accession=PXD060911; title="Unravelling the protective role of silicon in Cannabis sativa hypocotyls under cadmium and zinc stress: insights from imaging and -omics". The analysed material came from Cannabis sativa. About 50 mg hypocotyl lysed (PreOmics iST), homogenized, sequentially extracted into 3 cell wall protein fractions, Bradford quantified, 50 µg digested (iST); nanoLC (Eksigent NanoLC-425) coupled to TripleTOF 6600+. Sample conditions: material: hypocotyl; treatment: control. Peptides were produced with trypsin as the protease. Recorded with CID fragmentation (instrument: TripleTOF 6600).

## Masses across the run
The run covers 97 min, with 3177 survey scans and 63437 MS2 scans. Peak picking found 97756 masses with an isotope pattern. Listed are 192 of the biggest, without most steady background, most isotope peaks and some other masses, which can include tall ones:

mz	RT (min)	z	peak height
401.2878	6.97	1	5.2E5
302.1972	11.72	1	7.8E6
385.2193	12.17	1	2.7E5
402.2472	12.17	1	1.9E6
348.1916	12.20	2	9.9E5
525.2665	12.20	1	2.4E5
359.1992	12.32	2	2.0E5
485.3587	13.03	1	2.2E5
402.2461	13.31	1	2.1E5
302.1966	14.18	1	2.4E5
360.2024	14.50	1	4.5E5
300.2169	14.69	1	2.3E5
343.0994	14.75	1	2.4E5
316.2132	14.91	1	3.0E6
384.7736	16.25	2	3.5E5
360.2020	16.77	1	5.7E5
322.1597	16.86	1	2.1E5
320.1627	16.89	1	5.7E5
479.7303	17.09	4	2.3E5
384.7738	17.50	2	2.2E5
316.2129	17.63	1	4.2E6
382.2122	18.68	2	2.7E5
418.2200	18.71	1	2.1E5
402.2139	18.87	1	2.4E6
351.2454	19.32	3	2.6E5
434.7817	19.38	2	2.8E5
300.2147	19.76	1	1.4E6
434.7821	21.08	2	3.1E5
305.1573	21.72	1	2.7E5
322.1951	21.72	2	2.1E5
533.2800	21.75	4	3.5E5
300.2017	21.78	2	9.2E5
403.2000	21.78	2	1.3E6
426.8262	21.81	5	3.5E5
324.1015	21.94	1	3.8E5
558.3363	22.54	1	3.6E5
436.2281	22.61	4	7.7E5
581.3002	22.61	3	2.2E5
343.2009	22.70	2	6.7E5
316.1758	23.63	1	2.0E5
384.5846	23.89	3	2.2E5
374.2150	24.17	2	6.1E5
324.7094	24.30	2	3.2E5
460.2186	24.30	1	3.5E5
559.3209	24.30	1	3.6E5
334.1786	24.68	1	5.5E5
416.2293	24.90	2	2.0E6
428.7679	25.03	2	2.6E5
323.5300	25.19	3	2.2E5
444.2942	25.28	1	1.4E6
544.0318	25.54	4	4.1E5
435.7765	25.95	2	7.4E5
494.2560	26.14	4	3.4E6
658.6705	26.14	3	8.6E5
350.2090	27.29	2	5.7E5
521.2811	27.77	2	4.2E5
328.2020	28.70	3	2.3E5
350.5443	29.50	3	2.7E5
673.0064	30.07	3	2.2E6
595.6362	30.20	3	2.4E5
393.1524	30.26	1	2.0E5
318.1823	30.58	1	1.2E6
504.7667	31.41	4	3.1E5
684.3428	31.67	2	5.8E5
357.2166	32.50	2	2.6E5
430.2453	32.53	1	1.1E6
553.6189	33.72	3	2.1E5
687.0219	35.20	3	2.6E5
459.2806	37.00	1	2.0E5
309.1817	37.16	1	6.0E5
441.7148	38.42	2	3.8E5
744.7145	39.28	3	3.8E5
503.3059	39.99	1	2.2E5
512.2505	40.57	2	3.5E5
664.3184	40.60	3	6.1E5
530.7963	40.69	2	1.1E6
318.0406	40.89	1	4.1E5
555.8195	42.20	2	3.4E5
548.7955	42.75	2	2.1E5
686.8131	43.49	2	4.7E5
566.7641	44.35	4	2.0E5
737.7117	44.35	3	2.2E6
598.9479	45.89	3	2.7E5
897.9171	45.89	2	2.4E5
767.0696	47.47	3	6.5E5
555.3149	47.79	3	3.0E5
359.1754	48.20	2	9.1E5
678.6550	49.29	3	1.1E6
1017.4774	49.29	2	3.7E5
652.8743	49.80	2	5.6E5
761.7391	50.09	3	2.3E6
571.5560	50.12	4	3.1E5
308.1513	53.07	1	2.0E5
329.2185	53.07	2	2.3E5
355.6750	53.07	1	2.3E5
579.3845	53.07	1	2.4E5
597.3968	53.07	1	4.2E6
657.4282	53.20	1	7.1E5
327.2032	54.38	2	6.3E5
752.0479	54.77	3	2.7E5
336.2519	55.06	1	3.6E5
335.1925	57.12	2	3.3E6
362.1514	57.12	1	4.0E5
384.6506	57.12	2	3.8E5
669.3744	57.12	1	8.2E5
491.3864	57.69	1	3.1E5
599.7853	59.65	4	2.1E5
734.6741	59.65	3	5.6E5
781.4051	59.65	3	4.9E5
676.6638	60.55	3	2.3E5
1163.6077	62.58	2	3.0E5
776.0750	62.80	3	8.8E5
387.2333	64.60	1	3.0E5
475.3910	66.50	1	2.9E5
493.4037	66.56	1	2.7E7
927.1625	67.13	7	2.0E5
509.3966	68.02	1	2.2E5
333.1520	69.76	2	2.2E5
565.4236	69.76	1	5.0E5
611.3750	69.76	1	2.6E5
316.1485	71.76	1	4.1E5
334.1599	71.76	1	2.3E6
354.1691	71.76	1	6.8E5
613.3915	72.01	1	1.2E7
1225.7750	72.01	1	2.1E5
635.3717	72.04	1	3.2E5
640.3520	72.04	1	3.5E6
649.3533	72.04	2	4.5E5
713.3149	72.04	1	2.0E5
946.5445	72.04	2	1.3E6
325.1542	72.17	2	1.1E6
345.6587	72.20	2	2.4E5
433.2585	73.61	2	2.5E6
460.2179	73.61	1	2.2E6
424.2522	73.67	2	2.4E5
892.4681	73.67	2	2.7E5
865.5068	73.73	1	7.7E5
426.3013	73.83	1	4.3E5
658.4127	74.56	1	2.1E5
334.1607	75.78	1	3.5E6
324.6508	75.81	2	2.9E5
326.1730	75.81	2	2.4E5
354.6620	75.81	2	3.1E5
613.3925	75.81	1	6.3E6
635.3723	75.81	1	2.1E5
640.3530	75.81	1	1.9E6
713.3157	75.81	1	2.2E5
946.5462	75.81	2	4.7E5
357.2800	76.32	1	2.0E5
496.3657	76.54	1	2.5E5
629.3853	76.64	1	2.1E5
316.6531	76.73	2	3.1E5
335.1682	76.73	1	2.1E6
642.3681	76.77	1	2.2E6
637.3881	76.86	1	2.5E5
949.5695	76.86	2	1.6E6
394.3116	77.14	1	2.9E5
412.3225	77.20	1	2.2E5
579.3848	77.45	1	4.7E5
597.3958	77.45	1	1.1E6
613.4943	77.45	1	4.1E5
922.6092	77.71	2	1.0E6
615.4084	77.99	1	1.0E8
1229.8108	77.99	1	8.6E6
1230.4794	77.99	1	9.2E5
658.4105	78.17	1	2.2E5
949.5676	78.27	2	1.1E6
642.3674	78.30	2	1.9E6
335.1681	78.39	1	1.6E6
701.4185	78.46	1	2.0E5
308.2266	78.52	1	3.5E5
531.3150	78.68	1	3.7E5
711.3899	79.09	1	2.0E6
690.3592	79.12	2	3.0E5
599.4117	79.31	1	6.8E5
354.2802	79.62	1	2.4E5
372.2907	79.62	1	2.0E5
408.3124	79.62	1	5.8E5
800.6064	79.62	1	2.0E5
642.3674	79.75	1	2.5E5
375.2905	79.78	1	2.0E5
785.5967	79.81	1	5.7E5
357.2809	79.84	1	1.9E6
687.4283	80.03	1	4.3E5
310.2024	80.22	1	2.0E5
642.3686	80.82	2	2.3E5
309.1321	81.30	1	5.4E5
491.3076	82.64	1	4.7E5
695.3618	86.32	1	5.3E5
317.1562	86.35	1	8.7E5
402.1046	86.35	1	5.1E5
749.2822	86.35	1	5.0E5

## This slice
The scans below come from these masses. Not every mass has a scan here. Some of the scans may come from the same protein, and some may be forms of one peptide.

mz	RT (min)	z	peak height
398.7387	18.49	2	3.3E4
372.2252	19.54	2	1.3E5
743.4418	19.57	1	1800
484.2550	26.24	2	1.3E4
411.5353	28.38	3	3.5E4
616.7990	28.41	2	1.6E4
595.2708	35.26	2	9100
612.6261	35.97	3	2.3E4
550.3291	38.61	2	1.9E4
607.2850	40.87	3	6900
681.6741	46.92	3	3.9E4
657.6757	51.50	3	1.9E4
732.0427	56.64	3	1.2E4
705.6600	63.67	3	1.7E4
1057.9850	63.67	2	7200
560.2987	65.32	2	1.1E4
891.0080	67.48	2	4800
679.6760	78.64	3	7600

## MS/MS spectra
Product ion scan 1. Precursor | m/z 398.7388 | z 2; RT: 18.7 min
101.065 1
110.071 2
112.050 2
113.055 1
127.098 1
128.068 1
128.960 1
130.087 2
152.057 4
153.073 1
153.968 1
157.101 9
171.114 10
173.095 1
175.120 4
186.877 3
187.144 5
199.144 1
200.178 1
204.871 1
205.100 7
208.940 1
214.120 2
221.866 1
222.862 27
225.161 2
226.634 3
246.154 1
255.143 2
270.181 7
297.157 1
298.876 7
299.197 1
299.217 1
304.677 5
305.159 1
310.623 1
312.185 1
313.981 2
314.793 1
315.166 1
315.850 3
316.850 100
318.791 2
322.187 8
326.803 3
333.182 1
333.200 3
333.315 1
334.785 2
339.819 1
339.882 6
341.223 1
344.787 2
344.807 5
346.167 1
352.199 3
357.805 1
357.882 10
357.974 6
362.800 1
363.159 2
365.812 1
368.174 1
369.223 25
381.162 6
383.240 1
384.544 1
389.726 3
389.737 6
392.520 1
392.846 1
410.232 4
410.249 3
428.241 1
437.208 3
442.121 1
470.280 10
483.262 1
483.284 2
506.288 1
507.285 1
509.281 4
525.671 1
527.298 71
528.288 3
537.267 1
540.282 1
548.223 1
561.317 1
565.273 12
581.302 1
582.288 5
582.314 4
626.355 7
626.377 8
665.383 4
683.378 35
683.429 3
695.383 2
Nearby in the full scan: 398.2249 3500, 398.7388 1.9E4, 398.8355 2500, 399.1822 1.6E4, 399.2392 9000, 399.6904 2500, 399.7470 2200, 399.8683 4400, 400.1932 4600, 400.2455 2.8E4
Peptide: LGVGTPPR 99%
From: Peptidase A1 domain-containing protein (A0A803NV94)
Assigned peaks: 175.120 y1, 369.223 y3, 470.280 y4, 527.298 y5, 626.355 y6, 683.378 y7, 171.114 b2, 270.181 b3, 428.241 b5, 255.143 y2-NH3, 352.199 y3-NH3, 226.634 y4-H2O++, 509.281 y5-H2O, 304.677 y6-H2O++, 665.383 y7-H2O, 333.182 y7-H2O++, 410.232 b5-H2O, 507.285 b6-H2O, 389.737 parent-H2O++, 214.120 int. GVG, 315.166 int. GVGT

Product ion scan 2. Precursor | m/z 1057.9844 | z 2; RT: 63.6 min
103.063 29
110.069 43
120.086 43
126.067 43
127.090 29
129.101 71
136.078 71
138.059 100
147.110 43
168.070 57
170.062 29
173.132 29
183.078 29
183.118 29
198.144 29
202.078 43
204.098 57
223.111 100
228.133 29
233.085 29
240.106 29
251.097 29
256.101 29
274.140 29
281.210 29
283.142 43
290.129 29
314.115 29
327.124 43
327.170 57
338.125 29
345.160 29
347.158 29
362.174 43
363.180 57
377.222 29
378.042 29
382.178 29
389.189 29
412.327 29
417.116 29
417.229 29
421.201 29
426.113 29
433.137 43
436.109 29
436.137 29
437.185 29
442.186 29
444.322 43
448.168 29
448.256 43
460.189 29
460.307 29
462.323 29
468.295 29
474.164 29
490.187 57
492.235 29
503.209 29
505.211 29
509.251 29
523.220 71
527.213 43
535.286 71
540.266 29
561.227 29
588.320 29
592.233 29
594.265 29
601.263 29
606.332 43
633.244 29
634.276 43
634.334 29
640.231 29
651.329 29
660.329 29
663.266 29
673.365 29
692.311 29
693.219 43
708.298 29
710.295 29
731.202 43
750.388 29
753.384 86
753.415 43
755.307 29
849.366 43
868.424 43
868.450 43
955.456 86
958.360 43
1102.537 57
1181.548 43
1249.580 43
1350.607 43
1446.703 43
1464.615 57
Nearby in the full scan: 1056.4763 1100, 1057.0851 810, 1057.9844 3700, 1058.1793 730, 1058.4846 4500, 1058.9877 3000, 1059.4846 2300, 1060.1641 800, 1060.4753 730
Peptide: SYSNAQNTFFSDFASAMVK 99%
From: Peroxidase (LOC115702218, A0A803QSK5)
Assigned peaks: 147.110 y1, 377.222 y3, 448.256 y4, 535.286 y5, 606.332 y6, 753.384 y7, 868.424 y8, 955.456 y9, 1102.537 y10, 1249.580 y11, 1350.607 y12, 1464.615 y13, 251.097 b2, 338.125 b3, 523.220 b5, 129.101 y1-H2O, 588.320 y6-H2O, 1446.703 y13-H2O, 233.085 b2-H2O, 505.211 b5-H2O, 633.244 b6-H2O, 849.366 b8-NH3, 223.111 a2, 382.178 int. FFS, 389.189 int. SAMV, 136.078 Imm-Y

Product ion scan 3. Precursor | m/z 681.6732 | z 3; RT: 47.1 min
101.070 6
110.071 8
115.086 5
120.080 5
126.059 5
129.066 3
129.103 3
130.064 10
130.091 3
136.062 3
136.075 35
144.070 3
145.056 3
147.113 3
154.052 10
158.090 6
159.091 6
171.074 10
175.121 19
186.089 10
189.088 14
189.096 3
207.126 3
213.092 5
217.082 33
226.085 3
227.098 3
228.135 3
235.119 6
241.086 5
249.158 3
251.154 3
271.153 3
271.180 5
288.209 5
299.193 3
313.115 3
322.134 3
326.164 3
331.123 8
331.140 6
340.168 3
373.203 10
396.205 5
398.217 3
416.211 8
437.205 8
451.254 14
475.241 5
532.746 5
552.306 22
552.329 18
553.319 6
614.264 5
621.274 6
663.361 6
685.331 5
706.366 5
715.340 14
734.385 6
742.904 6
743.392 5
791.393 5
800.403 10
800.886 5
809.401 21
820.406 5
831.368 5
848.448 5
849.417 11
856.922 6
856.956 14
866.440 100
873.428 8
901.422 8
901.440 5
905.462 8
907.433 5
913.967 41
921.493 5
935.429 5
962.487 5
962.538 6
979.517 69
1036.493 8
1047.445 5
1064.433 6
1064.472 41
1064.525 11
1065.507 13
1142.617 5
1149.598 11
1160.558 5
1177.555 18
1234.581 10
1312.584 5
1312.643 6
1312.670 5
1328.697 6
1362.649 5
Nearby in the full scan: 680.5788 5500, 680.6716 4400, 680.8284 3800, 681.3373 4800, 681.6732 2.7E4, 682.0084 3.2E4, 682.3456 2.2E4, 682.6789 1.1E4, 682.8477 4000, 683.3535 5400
Peptide: SENLDRWYLGQETYLR 99%
From: Monocopper oxidase-like protein SKS1 (A0A803NVS3)
Assigned peaks: 175.121 y1, 288.209 y2, 451.254 y3, 552.306 y4, 809.401 y6, 866.440 y7, 979.517 y8, 1142.617 y9, 1328.697 y10, 742.904 y11++, 800.403 y12++, 856.956 y13++, 913.967 y14++, 217.082 b2, 331.123 b3, 715.340 b6, 901.422 b7, 1064.472 b8, 532.746 b8++, 1177.555 b9, 1234.581 b10, 1362.649 b11, 158.090 y1-NH3, 271.180 y2-NH3, 663.361 y5-H2O, 791.393 y6-H2O, 396.205 y6-H2O++, 848.448 y7-H2O, 849.417 y7-NH3, 962.487 y8-NH3, 734.385 y11-NH3++, 905.462 y14-NH3++, 313.115 b3-H2O, 1047.445 b8-NH3, 1160.558 b9-NH3, 189.088 a2, 873.428 a7, 1036.493 a8, 186.089 int. GQ, 228.135 int. NL, 621.274 int. DRWY, 101.070 Imm-Q, 136.075 Imm-Y, 159.091 Imm-W

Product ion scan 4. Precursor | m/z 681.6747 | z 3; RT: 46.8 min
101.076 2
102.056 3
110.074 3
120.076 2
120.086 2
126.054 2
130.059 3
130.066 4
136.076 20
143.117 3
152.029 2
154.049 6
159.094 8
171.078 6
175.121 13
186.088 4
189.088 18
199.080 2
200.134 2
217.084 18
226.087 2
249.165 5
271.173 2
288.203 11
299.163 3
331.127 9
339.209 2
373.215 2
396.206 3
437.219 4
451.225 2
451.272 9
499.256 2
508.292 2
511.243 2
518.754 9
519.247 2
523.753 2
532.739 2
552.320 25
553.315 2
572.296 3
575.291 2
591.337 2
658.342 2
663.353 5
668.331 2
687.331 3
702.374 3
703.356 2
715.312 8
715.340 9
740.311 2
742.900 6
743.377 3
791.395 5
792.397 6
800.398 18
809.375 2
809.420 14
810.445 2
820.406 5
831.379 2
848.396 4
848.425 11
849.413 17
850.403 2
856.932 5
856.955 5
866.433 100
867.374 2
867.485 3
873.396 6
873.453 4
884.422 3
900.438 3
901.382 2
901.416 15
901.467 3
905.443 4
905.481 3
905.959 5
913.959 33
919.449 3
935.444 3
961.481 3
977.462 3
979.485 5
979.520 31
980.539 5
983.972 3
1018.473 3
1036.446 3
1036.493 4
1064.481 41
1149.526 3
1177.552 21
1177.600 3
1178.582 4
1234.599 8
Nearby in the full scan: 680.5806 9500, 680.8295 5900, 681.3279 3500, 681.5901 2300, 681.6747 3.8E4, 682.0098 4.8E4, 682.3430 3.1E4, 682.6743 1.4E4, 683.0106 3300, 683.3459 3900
The same precursor as scan 3 and at about the same time. Shared peaks include scan 3's y1, y2, y6, y7, y8, y11++, y12++ and y14++.
Peptide: SENLDRWYLGQETYLR 99%
From: Monocopper oxidase-like protein SKS1 (A0A803NVS3)
Assigned peaks: 175.121 y1, 288.203 y2, 451.272 y3, 552.320 y4, 809.420 y6, 866.433 y7, 979.520 y8, 742.900 y11++, 800.398 y12++, 856.932 y13++, 913.959 y14++, 217.084 b2, 331.127 b3, 715.340 b6, 901.416 b7, 451.225 b7++, 1064.481 b8, 532.739 b8++, 1177.552 b9, 1234.599 b10, 271.173 y2-NH3, 663.353 y5-H2O, 791.395 y6-H2O, 792.397 y6-NH3, 396.206 y6-H2O++, 848.425 y7-H2O, 849.413 y7-NH3, 961.481 y8-H2O, 905.443 y14-NH3++, 884.422 b7-NH3, 523.753 b8-H2O++, 189.088 a2, 1036.493 a8, 186.088 int. GQ, 102.056 Imm-E, 136.076 Imm-Y, 159.094 Imm-W, 553.315 y4 isotope, 850.403 y7-NH3 isotope, 905.959 y14-NH3++ isotope, 980.539 y8 isotope

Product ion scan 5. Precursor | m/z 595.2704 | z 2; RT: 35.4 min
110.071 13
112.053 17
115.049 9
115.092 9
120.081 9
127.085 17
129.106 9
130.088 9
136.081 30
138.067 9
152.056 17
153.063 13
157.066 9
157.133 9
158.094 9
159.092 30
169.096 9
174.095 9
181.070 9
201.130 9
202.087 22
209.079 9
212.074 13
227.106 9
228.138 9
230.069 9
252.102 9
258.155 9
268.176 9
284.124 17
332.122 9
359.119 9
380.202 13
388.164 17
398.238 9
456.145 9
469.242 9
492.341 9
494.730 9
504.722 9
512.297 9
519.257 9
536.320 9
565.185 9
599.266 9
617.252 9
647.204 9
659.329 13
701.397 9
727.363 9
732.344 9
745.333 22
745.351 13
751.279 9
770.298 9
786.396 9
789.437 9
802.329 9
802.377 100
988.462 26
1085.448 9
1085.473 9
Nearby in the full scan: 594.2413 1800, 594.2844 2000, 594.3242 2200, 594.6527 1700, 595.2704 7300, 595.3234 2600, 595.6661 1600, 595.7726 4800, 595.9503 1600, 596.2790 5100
Peptide: NSWGPEWGEK 90%
From: Vignain (G4B88_013402, A0A7J6FIX3)
Assigned peaks: 519.257 y4, 745.351 y6, 802.377 y7, 988.462 y8, 494.730 y8++, 202.087 b2, 388.164 b3, 129.106 y1-H2O, 130.088 y1-NH3, 727.363 y6-H2O, 284.124 int. GPE, 159.092 Imm-W

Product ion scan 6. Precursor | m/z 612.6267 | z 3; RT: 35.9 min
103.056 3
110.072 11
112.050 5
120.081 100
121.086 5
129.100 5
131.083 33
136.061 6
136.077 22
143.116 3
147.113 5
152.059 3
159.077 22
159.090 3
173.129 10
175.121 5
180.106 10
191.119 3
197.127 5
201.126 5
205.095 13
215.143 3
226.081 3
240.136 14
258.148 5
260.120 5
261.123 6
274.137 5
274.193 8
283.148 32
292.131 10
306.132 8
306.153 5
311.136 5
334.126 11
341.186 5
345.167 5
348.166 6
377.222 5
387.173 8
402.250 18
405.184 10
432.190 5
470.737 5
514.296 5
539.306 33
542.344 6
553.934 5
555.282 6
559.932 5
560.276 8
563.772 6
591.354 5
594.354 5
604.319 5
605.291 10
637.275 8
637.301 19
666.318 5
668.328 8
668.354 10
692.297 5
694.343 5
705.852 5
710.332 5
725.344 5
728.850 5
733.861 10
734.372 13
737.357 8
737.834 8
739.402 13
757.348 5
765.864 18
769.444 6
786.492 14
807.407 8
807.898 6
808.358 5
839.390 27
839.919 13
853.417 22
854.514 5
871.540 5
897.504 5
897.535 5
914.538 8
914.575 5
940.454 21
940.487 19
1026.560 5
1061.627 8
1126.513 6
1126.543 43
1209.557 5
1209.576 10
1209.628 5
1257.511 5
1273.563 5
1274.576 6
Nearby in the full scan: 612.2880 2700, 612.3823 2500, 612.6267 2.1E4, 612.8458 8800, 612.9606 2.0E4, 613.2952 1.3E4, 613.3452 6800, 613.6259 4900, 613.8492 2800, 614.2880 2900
Peptide: SAFGSIM[+15.9949]WSNAEHQVR 99%
From: Subtilisin-like protease (A0A803NS30)
Assigned peaks: 175.121 y1, 274.193 y2, 402.250 y3, 539.306 y4, 668.354 y5, 739.402 y6, 853.417 y7, 940.454 y8, 470.737 y8++, 1126.543 y9, 563.772 y9++, 1273.563 y10, 637.301 y10++, 737.357 y12++, 765.864 y13++, 839.390 y14++, 559.932 y14+++, 159.077 b2, 306.153 b3, 710.332 b7, 555.282 y9-NH3++, 1209.576 y10-CH4SO, 605.291 y10-CH4SO++, 728.850 y12-NH3++, 733.861 y13-CH4SO++, 757.348 y13-NH3++, 807.407 y14-CH4SO++, 345.167 b4-H2O, 432.190 b5-H2O, 692.297 b7-H2O, 131.083 a2, 173.129 int. SI-CO, 201.126 int. SI, 205.095 int. FG, 240.136 int. GSI-H2O, 258.148 int. GSI, 292.131 int. FGS, 306.132 int. M[+15.9949]W-CO, 334.126 int. M[+15.9949]W, 348.166 int. SIM[+15.9949], 405.184 int. GSIM[+15.9949], 110.072 Imm-H, 120.081 Imm-F, 159.090 Imm-W, 121.086 Imm-F isotope, 560.276 y14+++ isotope, 734.372 y13-CH4SO++ isotope, 807.898 y14-CH4SO++ isotope, 1274.576 y10 isotope

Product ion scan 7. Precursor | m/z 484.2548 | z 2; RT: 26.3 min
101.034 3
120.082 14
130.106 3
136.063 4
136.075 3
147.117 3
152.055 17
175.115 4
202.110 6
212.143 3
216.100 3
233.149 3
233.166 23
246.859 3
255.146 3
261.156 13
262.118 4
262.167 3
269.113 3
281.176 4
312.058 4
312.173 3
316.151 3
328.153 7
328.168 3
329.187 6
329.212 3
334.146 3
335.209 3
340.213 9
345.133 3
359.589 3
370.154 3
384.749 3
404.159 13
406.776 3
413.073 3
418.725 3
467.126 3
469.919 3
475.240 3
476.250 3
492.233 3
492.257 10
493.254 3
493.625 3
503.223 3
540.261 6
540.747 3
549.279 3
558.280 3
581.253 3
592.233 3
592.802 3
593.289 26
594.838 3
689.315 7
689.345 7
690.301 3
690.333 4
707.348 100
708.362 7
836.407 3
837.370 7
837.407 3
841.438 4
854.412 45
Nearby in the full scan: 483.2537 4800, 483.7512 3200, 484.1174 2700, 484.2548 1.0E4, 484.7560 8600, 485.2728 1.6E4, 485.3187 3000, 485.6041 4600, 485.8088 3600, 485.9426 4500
Peptide: IFNTYGPR 95%
From: UDP-glucuronate decarboxylase (G4B88_008218, A0A7J6EHR5)
Assigned peaks: 175.115 y1, 329.187 y3, 492.257 y4, 593.289 y5, 707.348 y6, 854.412 y7, 261.156 b2, 476.250 b4, 255.146 y2-NH3, 312.173 y3-NH3, 689.345 y6-H2O, 690.333 y6-NH3, 836.407 y7-H2O, 837.407 y7-NH3, 233.166 a2, 475.240 parent-H2O++, 216.100 int. NT, 262.118 int. FN, 120.082 Imm-F, 136.075 Imm-Y, 493.254 y4 isotope, 708.362 y6 isotope

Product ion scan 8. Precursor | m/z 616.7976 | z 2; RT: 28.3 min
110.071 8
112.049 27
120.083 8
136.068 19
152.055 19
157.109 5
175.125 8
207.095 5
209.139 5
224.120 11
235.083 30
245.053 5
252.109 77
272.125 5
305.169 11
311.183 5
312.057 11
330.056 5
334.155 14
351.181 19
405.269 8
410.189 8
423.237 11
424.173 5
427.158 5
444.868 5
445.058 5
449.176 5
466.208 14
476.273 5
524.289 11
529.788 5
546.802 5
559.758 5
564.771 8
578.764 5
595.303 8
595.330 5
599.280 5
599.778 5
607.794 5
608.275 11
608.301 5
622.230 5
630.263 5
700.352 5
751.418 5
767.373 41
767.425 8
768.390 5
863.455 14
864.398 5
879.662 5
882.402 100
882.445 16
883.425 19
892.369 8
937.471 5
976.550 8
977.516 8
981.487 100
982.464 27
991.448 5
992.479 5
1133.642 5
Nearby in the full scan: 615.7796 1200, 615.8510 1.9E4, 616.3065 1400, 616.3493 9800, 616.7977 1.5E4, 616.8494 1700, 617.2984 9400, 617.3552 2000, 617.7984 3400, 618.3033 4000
Peptide: NHVDGWTTFR 99%
From: Pectinesterase (G4B88_010707, A0A7J6F7E8)
Assigned peaks: 175.125 y1, 423.237 y3, 524.289 y4, 767.373 y6, 882.402 y7, 981.487 y8, 559.758 y9++, 252.109 b2, 351.181 b3, 466.208 b4, 157.109 y1-H2O, 305.169 y2-NH3, 864.398 y7-H2O, 235.083 b2-NH3, 334.155 b3-NH3, 449.176 b4-NH3, 224.120 a2, 607.794 parent-H2O++, 608.275 parent-NH3++, 272.125 int. VDG, 110.071 Imm-H, 120.083 Imm-F, 608.301 parent-H2O++ isotope, 768.390 y6 isotope

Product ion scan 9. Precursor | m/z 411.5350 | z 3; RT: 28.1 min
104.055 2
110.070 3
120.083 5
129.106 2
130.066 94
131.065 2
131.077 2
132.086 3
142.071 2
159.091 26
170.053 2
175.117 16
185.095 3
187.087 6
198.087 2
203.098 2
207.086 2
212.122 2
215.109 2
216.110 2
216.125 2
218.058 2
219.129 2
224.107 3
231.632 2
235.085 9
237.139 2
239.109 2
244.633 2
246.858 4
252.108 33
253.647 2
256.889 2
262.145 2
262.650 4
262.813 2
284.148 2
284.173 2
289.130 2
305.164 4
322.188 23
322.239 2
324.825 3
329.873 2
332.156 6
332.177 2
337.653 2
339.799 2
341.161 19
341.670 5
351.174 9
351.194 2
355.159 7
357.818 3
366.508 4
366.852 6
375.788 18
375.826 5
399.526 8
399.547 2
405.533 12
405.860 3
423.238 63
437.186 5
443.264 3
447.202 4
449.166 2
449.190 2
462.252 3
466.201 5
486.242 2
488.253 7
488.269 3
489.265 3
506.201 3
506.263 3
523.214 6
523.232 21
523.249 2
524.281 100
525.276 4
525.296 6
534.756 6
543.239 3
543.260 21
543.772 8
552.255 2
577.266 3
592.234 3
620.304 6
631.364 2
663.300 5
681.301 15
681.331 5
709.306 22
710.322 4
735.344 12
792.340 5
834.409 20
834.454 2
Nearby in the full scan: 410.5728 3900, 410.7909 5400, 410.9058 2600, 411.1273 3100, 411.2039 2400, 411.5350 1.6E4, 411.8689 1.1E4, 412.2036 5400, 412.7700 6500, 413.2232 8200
Same neutral mass as scan 8, in a different charge state and at about the same time. Shared peaks include scan 8's b2, b3, b4, y3 and y4.
Peptide: NHVDGWTTFR 99%
From: Pectinesterase (G4B88_010707, A0A7J6F7E8)
Assigned peaks: 175.117 y1, 322.188 y2, 423.238 y3, 212.122 y3++, 524.281 y4, 262.650 y4++, 252.108 b2, 351.174 b3, 466.201 b4, 523.232 b5, 709.306 b6, 355.159 b6++, 305.164 y2-NH3, 506.263 y4-H2O, 253.647 y4-H2O++, 235.085 b2-NH3, 449.190 b4-NH3, 506.201 b5-NH3, 792.340 b7-H2O, 447.202 b8-H2O++, 224.107 a2, 681.301 a6, 405.533 parent-H2O+++, 405.860 parent-NH3+++, 185.095 int. TT-H2O, 203.098 int. TT, 237.139 int. HV, 110.070 Imm-H, 120.083 Imm-F, 159.091 Imm-W, 525.276 y4 isotope

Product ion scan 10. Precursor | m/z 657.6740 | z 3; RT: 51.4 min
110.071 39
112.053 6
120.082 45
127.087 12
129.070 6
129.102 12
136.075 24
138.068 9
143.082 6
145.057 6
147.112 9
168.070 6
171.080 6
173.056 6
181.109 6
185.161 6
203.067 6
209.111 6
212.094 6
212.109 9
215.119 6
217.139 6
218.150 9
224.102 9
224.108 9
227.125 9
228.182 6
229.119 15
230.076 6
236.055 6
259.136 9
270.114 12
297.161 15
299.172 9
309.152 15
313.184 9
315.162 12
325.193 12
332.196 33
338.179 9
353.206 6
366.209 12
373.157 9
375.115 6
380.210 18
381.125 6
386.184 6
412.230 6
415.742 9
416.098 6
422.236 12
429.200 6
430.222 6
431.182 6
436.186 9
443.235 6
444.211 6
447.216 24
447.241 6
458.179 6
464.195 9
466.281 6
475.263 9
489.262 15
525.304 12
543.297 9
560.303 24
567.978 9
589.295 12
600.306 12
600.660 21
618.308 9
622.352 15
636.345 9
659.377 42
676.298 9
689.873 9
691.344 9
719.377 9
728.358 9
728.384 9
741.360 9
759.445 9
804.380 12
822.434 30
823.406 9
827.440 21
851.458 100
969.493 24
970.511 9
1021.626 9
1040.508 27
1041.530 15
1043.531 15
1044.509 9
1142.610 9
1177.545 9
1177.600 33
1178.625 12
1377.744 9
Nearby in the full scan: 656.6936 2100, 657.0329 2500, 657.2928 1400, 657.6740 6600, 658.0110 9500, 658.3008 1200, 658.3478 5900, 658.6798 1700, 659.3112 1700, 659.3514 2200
Peptide: DGPPNISLHAFYVIDNAK 99%
From: Peroxidase (LOC115723402, A0A803NKV4)
Assigned peaks: 147.112 y1, 218.150 y2, 332.196 y3, 447.216 y4, 224.108 y4++, 560.303 y5, 659.377 y6, 822.434 y7, 969.493 y8, 1040.508 y9, 1177.600 y10, 589.295 y10++, 1377.744 y12, 851.458 y15++, 567.978 y15+++, 173.056 b2, 270.114 b3, 129.102 y1-H2O, 315.162 y3-NH3, 429.200 y4-H2O, 543.297 y5-NH3, 464.195 b5-NH3, 145.057 a2, 229.119 int. ID, 230.076 int. DN, 309.152 int. PPN, 338.179 int. SLH, 422.236 int. PPNI, 525.304 int. PNISL, 622.352 int. PPNISL, 110.071 Imm-H, 120.082 Imm-F, 136.075 Imm-Y, 970.511 y8 isotope

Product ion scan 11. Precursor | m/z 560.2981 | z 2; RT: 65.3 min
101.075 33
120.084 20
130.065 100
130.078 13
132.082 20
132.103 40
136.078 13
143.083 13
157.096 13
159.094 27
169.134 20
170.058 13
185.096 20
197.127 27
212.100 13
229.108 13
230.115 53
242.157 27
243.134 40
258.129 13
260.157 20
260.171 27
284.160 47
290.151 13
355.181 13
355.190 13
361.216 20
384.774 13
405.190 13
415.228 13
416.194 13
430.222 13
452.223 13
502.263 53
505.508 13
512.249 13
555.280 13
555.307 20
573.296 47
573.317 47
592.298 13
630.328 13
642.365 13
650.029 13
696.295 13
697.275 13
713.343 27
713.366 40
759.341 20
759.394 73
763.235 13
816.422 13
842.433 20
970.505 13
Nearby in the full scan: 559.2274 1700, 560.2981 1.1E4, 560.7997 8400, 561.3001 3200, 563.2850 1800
Peptide: SPVAFAWTQL 99%
From: Subtilisin-like protease (A0A803NS30)
Assigned peaks: 132.103 y1, 260.157 y2, 361.216 y3, 185.096 b2, 284.160 b3, 355.190 b4, 502.263 b5, 573.296 b6, 759.394 b7, 243.134 y2-NH3, 555.280 b6-H2O, 842.433 b8-H2O, 970.505 b9-H2O, 157.096 a2, 290.151 int. AFA, 405.190 int. FAW, 415.228 int. PVAF, 416.194 int. WTQ, 159.094 Imm-W

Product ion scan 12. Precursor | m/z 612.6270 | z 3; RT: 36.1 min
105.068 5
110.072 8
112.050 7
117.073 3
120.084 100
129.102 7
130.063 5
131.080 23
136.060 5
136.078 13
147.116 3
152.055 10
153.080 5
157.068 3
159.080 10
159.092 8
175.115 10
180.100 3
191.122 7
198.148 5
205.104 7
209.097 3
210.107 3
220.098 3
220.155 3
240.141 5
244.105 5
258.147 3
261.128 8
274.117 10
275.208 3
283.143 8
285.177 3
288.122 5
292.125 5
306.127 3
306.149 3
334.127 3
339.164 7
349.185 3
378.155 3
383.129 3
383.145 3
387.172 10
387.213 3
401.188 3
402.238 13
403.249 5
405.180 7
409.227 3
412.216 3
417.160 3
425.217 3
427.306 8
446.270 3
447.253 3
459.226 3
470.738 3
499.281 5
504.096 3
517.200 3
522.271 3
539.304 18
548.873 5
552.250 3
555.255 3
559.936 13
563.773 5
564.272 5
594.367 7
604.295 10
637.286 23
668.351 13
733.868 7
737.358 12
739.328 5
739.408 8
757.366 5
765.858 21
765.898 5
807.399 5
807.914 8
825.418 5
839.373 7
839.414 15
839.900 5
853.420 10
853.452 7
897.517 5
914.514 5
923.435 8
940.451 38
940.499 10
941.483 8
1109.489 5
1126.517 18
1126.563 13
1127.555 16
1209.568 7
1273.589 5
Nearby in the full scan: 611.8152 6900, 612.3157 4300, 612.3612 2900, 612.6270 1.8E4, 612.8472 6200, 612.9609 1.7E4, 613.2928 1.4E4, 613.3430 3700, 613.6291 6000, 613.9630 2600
The same precursor as scan 6 and at about the same time. The peaks in common include scan 6's y8++, y9++, y10, y10++, y12++, y13++, y14++ and y14+++.
Peptide: SAFGSIM[+15.9949]WSNAEHQVR 99%
From: Subtilisin-like protease (A0A803NS30)
Assigned peaks: 175.115 y1, 402.238 y3, 539.304 y4, 668.351 y5, 739.408 y6, 853.420 y7, 940.451 y8, 470.738 y8++, 1126.517 y9, 563.773 y9++, 1273.589 y10, 637.286 y10++, 737.358 y12++, 765.858 y13++, 839.373 y14++, 559.936 y14+++, 159.080 b2, 306.149 b3, 522.271 y4-NH3, 923.435 y8-NH3, 1109.489 y9-NH3, 555.255 y9-NH3++, 1209.568 y10-CH4SO, 733.868 y13-CH4SO++, 757.366 y13-NH3++, 807.399 y14-CH4SO++, 131.080 a2, 258.147 int. GSI, 261.128 int. IM[+15.9949], 274.117 int. WS, 292.125 int. FGS, 306.127 int. M[+15.9949]W-CO, 334.127 int. M[+15.9949]W, 405.180 int. GSIM[+15.9949], 110.072 Imm-H, 120.084 Imm-F, 159.092 Imm-W, 564.272 y9++ isotope, 807.914 y14-CH4SO++ isotope

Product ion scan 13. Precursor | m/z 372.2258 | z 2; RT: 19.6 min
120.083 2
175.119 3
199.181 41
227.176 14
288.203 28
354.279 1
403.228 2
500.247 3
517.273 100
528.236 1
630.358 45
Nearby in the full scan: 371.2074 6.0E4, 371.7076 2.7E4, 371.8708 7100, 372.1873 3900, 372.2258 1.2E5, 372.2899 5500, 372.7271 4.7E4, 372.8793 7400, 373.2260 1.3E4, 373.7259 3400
Peptide: ILGGDLR 90%
From: 5'-deoxynucleotidase (F8388_019487, A0A7J6EEC8)
Assigned peaks: 175.119 y1, 288.203 y2, 403.228 y3, 517.273 y5, 630.358 y6, 227.176 b2, 500.247 y5-NH3, 199.181 a2

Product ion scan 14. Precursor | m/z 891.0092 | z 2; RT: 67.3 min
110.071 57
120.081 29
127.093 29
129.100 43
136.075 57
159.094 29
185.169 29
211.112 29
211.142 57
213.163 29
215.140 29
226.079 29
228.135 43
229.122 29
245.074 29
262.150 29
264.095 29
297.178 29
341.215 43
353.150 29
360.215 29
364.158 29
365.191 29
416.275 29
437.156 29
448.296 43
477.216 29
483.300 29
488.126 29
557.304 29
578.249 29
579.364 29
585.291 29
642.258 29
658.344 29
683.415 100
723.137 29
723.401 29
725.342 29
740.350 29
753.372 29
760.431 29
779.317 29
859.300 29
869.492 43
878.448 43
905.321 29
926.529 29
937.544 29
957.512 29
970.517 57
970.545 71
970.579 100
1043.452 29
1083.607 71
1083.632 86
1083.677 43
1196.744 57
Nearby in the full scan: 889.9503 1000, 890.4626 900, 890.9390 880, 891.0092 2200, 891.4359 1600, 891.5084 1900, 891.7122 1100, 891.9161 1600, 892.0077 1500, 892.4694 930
Peptide: LDENLLITWPGIQLR 99%
From: Monocopper oxidase-like protein SKS1 (A0A803NVS3)
Assigned peaks: 416.275 y3, 683.415 y6, 869.492 y7, 970.545 y8, 1083.632 y9, 1196.744 y10, 229.122 b2, 585.291 b5, 211.112 b2-H2O, 341.215 int. NLL, 159.094 Imm-W

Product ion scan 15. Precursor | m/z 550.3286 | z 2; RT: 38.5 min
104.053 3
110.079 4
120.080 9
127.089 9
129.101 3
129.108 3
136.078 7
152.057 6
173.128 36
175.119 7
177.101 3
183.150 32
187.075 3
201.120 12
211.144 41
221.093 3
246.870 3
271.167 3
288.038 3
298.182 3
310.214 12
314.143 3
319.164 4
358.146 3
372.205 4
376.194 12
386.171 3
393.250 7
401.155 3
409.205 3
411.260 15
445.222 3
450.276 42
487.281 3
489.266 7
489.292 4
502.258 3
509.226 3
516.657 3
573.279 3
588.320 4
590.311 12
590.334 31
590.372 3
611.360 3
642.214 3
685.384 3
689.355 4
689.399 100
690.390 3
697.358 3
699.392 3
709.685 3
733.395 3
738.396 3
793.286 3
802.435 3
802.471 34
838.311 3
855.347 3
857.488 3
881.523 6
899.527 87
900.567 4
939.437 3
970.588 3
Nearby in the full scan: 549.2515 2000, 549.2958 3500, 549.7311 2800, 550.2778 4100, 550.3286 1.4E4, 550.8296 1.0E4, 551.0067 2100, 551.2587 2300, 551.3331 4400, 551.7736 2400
Peptide: SLPLVTIGGSR 99%
From: Monocopper oxidase-like protein SKS1 (A0A803NVS3)
Assigned peaks: 175.119 y1, 319.164 y3, 376.194 y4, 489.266 y5, 590.334 y6, 689.399 y7, 802.471 y8, 899.527 y9, 450.276 y9++, 201.120 b2, 298.182 b3, 411.260 b4, 611.360 b6, 573.279 y6-NH3, 881.523 y9-H2O, 393.250 b4-H2O, 173.128 a2, 183.150 int. LP-CO, 211.144 int. LP, 310.214 int. PLV

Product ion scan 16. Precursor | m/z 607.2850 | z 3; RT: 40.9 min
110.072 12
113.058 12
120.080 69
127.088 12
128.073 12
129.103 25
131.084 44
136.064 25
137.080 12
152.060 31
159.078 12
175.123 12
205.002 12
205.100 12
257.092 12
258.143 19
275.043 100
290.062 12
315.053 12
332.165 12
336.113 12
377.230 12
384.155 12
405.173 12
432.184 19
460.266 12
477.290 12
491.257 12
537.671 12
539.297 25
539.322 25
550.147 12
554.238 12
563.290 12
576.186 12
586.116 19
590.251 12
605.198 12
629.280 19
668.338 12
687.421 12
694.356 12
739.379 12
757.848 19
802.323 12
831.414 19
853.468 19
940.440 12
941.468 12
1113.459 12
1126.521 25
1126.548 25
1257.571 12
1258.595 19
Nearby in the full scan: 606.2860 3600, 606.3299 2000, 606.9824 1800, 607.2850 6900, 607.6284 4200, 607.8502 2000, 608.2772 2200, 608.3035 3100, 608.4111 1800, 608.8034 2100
Against scan 6, the neutral mass is about 16.03 Da lighter. Recurring here: that scan's b2, y1, y4, y5, y8 and y9. Moved by the same mass, divided by the ion's charge: scan 6's y10++ to 629.280, y13++ to 757.848.
Peptide: SAFGSIMWSNAEHQVR 90%
From: Subtilisin-like protease (A0A803NS30)
Assigned peaks: 175.123 y1, 539.297 y4, 668.338 y5, 739.379 y6, 940.440 y8, 1126.548 y9, 1257.571 y10, 629.280 y10++, 757.848 y13++, 831.414 y14++, 159.078 b2, 563.290 b6, 432.184 b5-H2O, 131.084 a2, 258.143 int. GSI, 332.165 int. SIM, 110.072 Imm-H, 120.080 Imm-F, 1258.595 y10 isotope

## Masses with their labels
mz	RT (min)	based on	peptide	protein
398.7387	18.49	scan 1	LGVGTPPR	Peptidase A1 domain-containing protein (A0A803NV94)
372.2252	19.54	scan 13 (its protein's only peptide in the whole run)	ILGGDLR	5'-deoxynucleotidase (A0A7J6EEC8) (rests on one peptide)
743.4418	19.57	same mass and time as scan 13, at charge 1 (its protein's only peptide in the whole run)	ILGGDLR	5'-deoxynucleotidase (A0A7J6EEC8) (rests on one peptide)
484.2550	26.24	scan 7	IFNTYGPR	UDP-glucuronate decarboxylase (A0A7J6EHR5)
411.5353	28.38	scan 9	NHVDGWTTFR	Pectinesterase (A0A7J6F7E8)
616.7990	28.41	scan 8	NHVDGWTTFR	Pectinesterase (A0A7J6F7E8)
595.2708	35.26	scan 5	NSWGPEWGEK	Vignain (A0A7J6FIX3)
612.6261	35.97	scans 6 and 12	SAFGSIM[+15.9949]WSNAEHQVR	Subtilisin-like protease (A0A803NS30)
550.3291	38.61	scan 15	SLPLVTIGGSR	Monocopper oxidase-like protein SKS1 (A0A803NVS3)
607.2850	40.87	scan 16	SAFGSIMWSNAEHQVR	Subtilisin-like protease (A0A803NS30)
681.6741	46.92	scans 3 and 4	SENLDRWYLGQETYLR	Monocopper oxidase-like protein SKS1 (A0A803NVS3)
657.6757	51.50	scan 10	DGPPNISLHAFYVIDNAK	Peroxidase (A0A803NKV4)
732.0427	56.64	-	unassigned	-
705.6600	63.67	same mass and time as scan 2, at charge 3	SYSNAQNTFFSDFASAMVK	Peroxidase (A0A803QSK5)
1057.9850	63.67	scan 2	SYSNAQNTFFSDFASAMVK	Peroxidase (A0A803QSK5)
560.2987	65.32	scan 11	SPVAFAWTQL	Subtilisin-like protease (A0A803NS30)
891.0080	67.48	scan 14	LDENLLITWPGIQLR	Monocopper oxidase-like protein SKS1 (A0A803NVS3)
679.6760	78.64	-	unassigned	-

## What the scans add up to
- Scans 3, 4, 14 and 15: 3 peptides of Monocopper oxidase-like protein SKS1 (A0A803NVS3). These scans cover residues 80-94, 378-388 and 518-533 of its 686 residues.
- Scans 6, 11, 12 and 16: 2 peptides of Subtilisin-like protease (A0A803NS30). These scans cover residues 734-759 of its 759 residues.